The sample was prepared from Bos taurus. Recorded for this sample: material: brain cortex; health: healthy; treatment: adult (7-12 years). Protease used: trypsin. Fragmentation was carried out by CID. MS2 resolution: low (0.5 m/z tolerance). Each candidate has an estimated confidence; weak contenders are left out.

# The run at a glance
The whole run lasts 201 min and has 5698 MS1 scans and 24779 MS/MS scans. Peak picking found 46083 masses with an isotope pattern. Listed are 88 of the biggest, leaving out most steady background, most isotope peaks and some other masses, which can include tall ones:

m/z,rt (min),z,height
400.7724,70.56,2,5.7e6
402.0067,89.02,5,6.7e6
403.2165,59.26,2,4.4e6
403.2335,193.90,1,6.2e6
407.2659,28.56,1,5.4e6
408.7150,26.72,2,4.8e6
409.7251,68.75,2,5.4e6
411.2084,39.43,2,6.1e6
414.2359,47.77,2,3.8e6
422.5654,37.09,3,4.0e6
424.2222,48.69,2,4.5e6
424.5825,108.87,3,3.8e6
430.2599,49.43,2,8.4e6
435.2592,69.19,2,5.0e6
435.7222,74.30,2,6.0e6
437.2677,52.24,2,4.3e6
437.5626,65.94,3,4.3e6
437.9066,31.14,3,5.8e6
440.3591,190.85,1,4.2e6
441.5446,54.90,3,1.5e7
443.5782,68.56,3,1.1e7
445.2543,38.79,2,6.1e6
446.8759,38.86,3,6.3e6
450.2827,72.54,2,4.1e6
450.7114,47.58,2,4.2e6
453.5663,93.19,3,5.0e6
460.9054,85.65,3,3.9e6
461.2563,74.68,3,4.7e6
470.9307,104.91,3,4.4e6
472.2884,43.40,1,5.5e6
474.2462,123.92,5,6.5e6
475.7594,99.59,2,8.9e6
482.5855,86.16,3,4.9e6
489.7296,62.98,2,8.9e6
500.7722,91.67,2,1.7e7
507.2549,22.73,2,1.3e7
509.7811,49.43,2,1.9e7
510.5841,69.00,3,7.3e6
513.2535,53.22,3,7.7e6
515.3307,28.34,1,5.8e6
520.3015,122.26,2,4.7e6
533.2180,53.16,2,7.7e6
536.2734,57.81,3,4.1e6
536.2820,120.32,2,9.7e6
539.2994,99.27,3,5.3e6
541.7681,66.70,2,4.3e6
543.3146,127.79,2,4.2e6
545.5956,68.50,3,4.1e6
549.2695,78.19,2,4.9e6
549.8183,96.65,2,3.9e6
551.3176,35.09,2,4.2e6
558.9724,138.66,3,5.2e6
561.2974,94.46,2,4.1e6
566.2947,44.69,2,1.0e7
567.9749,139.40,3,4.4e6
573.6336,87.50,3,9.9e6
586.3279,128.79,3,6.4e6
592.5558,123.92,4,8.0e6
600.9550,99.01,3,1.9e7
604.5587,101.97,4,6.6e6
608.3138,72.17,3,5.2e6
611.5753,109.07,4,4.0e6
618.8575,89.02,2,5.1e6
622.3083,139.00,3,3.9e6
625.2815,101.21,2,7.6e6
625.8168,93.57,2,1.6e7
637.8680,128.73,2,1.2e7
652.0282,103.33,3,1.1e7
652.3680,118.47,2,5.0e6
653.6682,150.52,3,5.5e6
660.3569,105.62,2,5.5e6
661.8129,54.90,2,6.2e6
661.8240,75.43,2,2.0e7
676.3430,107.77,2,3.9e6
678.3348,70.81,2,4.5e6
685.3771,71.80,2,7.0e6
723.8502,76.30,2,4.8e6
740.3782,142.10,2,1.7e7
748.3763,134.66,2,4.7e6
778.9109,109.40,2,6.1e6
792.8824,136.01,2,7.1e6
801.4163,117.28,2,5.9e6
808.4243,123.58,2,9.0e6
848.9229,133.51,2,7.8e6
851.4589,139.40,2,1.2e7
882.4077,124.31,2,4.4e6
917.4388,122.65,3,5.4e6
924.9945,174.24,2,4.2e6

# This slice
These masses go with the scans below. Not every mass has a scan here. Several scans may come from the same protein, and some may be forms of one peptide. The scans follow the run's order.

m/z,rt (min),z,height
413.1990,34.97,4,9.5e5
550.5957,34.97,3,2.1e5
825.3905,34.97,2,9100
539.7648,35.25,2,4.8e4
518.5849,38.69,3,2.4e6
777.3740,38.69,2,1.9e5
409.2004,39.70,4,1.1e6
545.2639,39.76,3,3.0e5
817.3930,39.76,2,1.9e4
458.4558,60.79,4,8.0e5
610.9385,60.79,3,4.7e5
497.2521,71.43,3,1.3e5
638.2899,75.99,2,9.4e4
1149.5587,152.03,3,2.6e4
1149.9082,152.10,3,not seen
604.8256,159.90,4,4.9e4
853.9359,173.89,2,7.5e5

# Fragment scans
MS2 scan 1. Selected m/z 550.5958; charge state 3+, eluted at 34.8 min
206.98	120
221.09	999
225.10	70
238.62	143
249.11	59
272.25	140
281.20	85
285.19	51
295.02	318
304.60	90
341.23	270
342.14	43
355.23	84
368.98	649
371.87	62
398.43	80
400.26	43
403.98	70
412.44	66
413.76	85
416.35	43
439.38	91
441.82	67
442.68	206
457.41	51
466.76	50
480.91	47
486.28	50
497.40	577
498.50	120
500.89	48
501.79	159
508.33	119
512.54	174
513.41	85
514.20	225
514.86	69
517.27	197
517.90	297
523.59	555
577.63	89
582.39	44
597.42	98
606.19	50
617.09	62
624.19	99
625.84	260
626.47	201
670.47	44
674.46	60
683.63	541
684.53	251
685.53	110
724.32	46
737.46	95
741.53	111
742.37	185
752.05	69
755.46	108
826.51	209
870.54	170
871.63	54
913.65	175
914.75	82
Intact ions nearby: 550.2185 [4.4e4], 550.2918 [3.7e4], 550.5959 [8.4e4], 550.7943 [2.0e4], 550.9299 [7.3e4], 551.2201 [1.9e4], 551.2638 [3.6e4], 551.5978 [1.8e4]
Rank 1: M[+15.9949]HDSHLSAEEPKPR
Probability correct: 99%
Matched peaks:
y(2): 272.25
b(2): 285.19
b(6)(2+): 368.98
y(7)(2+): 413.76
b(8)-H2O(2+): 439.38
y(8)(2+): 457.41
y(4): 497.40
y(4) M+1: 498.50
y(9)(2+): 514.20
b(10)(2+): 577.63
y(10)(2+): 582.39
b(5)-H2O: 606.19
b(5): 624.19
b(11)(2+) or y(11)(2+): 625.84
y(5): 626.47
y(12)-H2O(2+): 674.46
y(12)(2+): 683.63
b(6) or y(6)-H2O: 737.46
y(13)(2+): 752.05
y(6): 755.46
y(7): 826.51
y(8): 913.65
y(8) M+1: 914.75

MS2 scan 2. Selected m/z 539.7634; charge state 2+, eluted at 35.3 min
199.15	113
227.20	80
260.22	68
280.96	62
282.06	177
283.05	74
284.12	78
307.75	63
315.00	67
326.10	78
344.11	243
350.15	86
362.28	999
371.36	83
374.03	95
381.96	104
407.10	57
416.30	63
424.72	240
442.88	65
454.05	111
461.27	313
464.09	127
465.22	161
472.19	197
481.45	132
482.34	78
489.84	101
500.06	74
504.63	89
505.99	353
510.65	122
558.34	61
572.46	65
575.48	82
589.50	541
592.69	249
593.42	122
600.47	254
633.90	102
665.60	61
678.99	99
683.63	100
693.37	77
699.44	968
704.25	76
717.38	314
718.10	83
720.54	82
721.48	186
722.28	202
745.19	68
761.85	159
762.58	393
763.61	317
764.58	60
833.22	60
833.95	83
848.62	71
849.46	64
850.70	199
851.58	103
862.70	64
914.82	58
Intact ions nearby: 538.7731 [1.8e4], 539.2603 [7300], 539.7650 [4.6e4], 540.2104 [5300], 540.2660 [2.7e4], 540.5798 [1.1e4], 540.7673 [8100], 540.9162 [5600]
Rank 1: ETMQQVSQK
Probability correct: 98%
Matched peaks:
b(3)-H2O: 344.11
y(3) or b(3): 362.28
y(7)(2+): 424.72
y(4): 461.27
b(4)-H2O: 472.19
y(5)-NH3: 572.46
y(5): 589.50
y(6) or b(6): 717.38
y(7): 848.62

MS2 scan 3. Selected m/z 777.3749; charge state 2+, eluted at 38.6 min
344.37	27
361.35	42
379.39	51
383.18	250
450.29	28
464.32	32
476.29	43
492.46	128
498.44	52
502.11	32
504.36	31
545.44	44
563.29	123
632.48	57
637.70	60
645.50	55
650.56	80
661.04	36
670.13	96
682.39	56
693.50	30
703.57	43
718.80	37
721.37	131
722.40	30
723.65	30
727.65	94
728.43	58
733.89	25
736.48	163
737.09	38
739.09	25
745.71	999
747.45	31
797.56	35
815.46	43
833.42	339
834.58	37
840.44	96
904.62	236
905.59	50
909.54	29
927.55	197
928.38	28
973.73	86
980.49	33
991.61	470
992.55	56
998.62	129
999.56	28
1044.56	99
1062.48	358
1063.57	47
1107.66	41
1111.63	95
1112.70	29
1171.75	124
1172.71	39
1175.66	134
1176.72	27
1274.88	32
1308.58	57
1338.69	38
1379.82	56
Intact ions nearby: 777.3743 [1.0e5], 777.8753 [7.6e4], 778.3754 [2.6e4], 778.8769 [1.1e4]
Rank 1: SKYLASASTM[+15.9949]DHAR
Probability correct: 99%
Matched peaks:
b(3)-H2O: 361.35
b(3): 379.39
y(3): 383.18
a(4): 464.32
b(4): 492.46
y(4): 498.44
b(5)-H2O: 545.44
b(5): 563.29
b(6)-H2O: 632.48
y(5): 645.50
b(6): 650.56
y(12)(2+): 670.13
a(7): 693.50
b(7)-H2O: 703.57
b(7): 721.37
b(7) M+1: 722.40
y(7)-H2O: 815.46
y(7): 833.42
y(7) M+1: 834.58
y(8): 904.62
y(8) M+1: 905.59
b(9): 909.54
y(9): 991.61
y(9) M+1: 992.55
y(10)-H2O: 1044.56
y(10): 1062.48
y(10) M+1: 1063.57
b(11): 1171.75
b(11) M+1: 1172.71
y(11): 1175.66
y(11) M+1: 1176.72
b(12): 1308.58
y(12): 1338.69
b(13): 1379.82

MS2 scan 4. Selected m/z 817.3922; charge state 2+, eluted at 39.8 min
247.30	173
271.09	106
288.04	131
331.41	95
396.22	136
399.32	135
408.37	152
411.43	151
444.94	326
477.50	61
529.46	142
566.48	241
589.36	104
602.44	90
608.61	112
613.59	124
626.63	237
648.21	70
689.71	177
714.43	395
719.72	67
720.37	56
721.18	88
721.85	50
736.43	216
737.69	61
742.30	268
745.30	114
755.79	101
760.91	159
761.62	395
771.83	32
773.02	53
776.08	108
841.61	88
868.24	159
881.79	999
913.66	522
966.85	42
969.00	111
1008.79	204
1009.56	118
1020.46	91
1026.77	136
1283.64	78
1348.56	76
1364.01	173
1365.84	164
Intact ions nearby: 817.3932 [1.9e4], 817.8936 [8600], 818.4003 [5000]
Rank 1: MHDSHLSAEEPKPR
Probability correct: 90%
Matched peaks:
y(5): 626.63
y(6)-H2O: 737.69
y(8): 913.66
y(9)-H2O or b(9): 1008.79
y(9): 1026.77
y(12): 1365.84

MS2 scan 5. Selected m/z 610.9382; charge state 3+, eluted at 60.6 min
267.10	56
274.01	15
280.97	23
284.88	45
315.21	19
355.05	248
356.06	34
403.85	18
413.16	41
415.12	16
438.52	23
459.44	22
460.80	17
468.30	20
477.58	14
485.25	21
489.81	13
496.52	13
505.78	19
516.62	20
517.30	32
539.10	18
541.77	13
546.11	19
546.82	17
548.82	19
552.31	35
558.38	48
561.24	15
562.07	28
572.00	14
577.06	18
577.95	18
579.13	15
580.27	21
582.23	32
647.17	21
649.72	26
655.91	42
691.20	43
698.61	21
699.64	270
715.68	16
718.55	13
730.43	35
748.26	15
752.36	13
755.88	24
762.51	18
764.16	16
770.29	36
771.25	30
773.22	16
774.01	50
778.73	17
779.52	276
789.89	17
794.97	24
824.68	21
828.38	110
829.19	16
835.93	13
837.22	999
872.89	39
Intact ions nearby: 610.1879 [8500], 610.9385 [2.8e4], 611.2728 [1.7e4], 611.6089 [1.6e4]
Rank 1: SADC[+57.0215]SVEEEPWKHEK
Probability correct: 99%
Matched peaks:
y(3): 413.16
y(10)(2+): 655.91
y(11)(2+): 699.64
y(12)(2+): 779.52
y(13)(2+): 837.22

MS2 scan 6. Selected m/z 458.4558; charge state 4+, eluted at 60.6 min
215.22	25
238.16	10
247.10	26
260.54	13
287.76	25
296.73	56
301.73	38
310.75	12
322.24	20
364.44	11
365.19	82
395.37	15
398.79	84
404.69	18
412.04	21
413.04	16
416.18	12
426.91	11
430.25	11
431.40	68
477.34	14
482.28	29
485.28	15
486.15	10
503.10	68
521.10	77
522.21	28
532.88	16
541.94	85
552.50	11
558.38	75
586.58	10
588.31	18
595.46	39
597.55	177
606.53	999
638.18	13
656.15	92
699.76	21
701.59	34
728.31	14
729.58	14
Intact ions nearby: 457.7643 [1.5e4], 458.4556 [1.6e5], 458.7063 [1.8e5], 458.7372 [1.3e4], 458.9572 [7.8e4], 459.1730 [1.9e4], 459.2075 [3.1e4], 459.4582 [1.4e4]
Rank 1: SADC[+57.0215]SVEEEPWKHEK
Probability correct: 99%
Matched peaks:
y(9)-H2O(3+): 398.79
b(5)-H2O: 503.10
b(5): 521.10
b(5) M+1: 522.21
y(8)(2+): 541.94
y(13)(3+): 558.38
y(9)-H2O(2+): 597.55
y(9)(2+): 606.53
y(10)(2+): 656.15

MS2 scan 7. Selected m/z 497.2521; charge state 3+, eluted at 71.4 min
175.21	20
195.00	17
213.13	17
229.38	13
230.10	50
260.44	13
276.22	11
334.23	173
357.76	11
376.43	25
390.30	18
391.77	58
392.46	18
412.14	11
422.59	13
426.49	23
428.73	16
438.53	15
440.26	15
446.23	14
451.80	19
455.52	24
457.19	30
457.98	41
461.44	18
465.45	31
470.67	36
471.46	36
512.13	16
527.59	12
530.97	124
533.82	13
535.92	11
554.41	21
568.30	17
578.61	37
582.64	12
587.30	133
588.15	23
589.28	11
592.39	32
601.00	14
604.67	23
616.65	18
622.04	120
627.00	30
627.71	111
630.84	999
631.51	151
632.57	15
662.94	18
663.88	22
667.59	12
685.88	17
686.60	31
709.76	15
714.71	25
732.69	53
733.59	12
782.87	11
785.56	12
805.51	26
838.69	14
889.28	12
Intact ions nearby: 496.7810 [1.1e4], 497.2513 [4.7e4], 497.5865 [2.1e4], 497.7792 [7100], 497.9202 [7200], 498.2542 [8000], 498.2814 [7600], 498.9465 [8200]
Rank 1: TQSIYDDLKNHR
Probability correct: 99%
Matched peaks:
y(1): 175.21
b(2): 230.10
y(5)(2+): 334.23
y(6)(2+): 391.77
y(8)(2+): 530.97
y(4): 554.41
y(9)(2+): 587.30
y(10)-H2O(2+): 622.04
y(10)(2+): 630.84

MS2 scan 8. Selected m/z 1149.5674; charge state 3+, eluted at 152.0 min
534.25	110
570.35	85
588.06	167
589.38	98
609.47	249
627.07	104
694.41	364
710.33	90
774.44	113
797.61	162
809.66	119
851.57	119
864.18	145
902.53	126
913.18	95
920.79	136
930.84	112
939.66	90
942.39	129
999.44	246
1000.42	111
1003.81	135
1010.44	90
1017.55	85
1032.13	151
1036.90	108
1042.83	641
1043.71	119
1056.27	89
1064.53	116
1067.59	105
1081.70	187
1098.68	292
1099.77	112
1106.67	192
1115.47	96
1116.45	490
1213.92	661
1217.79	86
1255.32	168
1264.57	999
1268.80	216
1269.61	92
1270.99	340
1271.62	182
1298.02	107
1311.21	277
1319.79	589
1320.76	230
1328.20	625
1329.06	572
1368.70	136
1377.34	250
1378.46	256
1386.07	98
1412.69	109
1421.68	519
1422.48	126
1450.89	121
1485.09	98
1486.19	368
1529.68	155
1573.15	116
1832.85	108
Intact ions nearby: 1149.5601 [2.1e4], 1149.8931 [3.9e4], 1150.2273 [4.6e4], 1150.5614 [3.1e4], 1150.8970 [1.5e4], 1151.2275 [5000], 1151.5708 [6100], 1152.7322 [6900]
Rank 1: SSGASSESVQTITQSGVEC[+57.0215]LAVISEAASTPDHLK
Probability correct: 90%
Matched peaks:
y(5): 609.47
y(6): 710.33
b(9)-H2O: 774.44
y(7): 797.61
y(23)(3+): 809.66
y(8)-NH3: 851.57
b(10)-H2O: 902.53
y(9): 939.66
y(19)(2+): 999.44
y(20)(2+): 1042.83
y(21)(2+) or a(12): 1106.67
y(23)(2+): 1213.92
y(24)(2+): 1264.57
y(12): 1268.80
y(12) M+1: 1269.61
y(25)(2+): 1328.20
y(27)(2+): 1421.68
b(15): 1450.89
y(28)(2+): 1486.19
y(29)(2+): 1529.68
y(30)(2+): 1573.15

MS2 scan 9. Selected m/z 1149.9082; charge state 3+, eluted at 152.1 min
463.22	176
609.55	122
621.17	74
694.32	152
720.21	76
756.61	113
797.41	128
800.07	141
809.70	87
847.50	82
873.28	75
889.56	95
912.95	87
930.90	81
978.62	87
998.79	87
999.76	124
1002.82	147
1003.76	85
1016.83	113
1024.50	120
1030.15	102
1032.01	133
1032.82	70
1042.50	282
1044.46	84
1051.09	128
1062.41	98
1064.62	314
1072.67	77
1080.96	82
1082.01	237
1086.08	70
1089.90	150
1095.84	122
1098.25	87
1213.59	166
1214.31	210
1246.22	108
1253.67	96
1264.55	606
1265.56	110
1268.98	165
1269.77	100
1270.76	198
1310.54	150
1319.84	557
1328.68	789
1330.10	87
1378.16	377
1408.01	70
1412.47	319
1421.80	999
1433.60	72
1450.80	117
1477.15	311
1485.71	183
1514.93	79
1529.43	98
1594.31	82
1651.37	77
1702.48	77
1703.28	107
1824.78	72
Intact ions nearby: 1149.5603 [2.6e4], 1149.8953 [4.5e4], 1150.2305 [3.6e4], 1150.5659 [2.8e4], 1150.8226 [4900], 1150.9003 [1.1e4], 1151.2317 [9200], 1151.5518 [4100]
Rank 1: SSGASSESVQTITQSGVEC[+57.0215]LAVISEAASTPDHLK picked at isotope +1
Probability correct: 75%
Alternatives: SSGASSESVQTITQ[+0.9840]SGVEC[+57.0215]LAVISEAASTPDHLK (confidence 10%)
Either deamidation, or the instrument picked a heavier isotope.
Matched peaks, taking the likeliest candidate:
y(14)(2+): 720.21
y(7): 797.41
y(23)(3+): 809.70
y(20)(2+): 1042.50
y(31)(3+): 1072.67
b(22)-H2O(2+): 1080.96
b(22)(2+): 1089.90
y(23)(2+): 1213.59
y(24)(2+): 1264.55
y(26)(2+): 1378.16
y(27)-H2O(2+): 1412.47
b(15)-NH3: 1433.60
b(15): 1450.80
y(28)(2+): 1485.71
y(29)(2+): 1529.43
b(32)(2+): 1594.31

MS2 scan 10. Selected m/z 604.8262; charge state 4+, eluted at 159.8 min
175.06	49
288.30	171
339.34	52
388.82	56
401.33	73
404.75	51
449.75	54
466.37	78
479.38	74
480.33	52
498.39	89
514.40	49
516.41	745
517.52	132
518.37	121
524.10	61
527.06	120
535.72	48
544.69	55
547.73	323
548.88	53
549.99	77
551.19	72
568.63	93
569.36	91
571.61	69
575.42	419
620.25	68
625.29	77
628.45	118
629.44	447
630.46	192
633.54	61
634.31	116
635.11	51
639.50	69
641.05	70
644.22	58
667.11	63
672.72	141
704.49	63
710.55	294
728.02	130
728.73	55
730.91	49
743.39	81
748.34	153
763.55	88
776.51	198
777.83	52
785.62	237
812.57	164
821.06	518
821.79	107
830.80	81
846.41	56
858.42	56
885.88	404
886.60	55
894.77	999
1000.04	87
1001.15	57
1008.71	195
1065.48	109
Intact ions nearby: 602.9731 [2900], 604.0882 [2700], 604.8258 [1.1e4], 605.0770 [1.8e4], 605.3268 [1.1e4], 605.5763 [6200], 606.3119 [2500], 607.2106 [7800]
Rank 1: Q[+0.9840]LGPGKKNDEVSSLDAFLDLIR
Probability correct: 60%
Alternatives: QLGPGKKN[+0.9840]DEVSSLDAFLDLIR (confidence 35%)
These differ only in where the modification sits.
Matched peaks, taking the likeliest candidate:
y(1): 175.06
y(2): 288.30
y(6)(2+): 388.82
y(3): 401.33
y(4)-H2O: 498.39
y(4): 516.41
y(4) M+1: 517.52
b(16)(3+): 547.73
b(11)-H2O(2+): 575.42
y(5): 629.44
y(5) M+1: 630.46
b(19)(3+): 672.72
b(7): 710.55
b(14)(2+): 728.02
b(21)(3+): 748.34
y(21)(3+): 763.55
y(6): 776.51
b(15)(2+): 785.62
b(16)(2+): 821.06
b(17)(2+): 894.77
b(19)(2+): 1008.71
b(20)(2+): 1065.48

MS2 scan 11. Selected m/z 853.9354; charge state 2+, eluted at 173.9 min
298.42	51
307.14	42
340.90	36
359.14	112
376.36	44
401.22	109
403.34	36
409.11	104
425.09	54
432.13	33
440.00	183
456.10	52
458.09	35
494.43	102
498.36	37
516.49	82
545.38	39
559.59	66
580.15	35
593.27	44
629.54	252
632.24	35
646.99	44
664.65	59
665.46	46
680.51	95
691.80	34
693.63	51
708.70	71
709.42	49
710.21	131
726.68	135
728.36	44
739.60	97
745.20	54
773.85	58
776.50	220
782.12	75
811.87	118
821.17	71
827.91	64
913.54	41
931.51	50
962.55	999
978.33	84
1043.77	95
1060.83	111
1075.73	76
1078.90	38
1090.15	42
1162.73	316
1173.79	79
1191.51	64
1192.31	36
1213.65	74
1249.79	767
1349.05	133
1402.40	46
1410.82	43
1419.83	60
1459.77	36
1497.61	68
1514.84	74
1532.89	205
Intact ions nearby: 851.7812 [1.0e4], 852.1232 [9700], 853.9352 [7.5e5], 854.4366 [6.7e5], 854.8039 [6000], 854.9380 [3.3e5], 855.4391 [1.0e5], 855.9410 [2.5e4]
Rank 1: NDEVSSLDAFLDLIR
Probability correct: 99%
Matched peaks:
b(3): 359.14
y(3): 401.22
b(4): 458.09
y(4)-H2O: 498.36
y(4): 516.49
b(5): 545.38
y(5): 629.54
b(6): 632.24
b(7)-NH3: 728.36
y(13)(2+): 739.60
y(6): 776.50
b(9)-H2O: 913.54
b(9): 931.51
y(8): 962.55
y(9): 1075.73
y(10): 1162.73
b(11)-H2O: 1173.79
b(11): 1191.51
b(11) M+1: 1192.31
y(11): 1249.79
y(12): 1349.05
b(13): 1419.83
y(13)-H2O: 1459.77
b(14)-H2O: 1514.84
b(14): 1532.89

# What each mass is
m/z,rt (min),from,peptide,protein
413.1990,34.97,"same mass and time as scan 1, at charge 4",M[+15.9949]HDSHLSAEEPKPR,SLC1A2
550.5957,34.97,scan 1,M[+15.9949]HDSHLSAEEPKPR,SLC1A2
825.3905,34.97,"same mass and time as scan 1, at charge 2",M[+15.9949]HDSHLSAEEPKPR,SLC1A2
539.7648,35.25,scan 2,ETMQQVSQK,OXR1
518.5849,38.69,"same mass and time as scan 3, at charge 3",SKYLASASTM[+15.9949]DHAR,MBP
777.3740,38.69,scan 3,SKYLASASTM[+15.9949]DHAR,MBP
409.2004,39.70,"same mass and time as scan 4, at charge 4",MHDSHLSAEEPKPR,SLC1A2
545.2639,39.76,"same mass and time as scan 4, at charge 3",MHDSHLSAEEPKPR,SLC1A2
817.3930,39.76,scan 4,MHDSHLSAEEPKPR,SLC1A2
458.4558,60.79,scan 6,SADC[+57.0215]SVEEEPWKHEK,SLC1A2
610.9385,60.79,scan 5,SADC[+57.0215]SVEEEPWKHEK,SLC1A2
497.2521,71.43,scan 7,TQSIYDDLKNHR,SLC1A2
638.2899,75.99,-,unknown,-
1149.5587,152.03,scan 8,SSGASSESVQTITQSGVEC[+57.0215]LAVISEAASTPDHLK,OXR1
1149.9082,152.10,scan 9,SSGASSESVQTITQSGVEC[+57.0215]LAVISEAASTPDHLK picked at isotope +1 (uncertain),OXR1
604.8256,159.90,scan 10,Q[+0.9840]LGPGKKNDEVSSLDAFLDLIR (site uncertain),SLC1A2
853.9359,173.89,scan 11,NDEVSSLDAFLDLIR,SLC1A2

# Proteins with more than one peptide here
- Scans 1, 4, 5, 6, 7, 10 and 11: 5 peptides of Amino acid transporter (SLC1A2, A0AAA9TV02). These scans cover residues 18-31, 152-173, 519-530 and 560-574 of its 574 residues.
- Scans 2, 8 and 9: 2 peptides of Oxidation resistance protein 1 (OXR1, A5PKL1). These scans cover residues 363-396 and 520-528 of its 872 residues.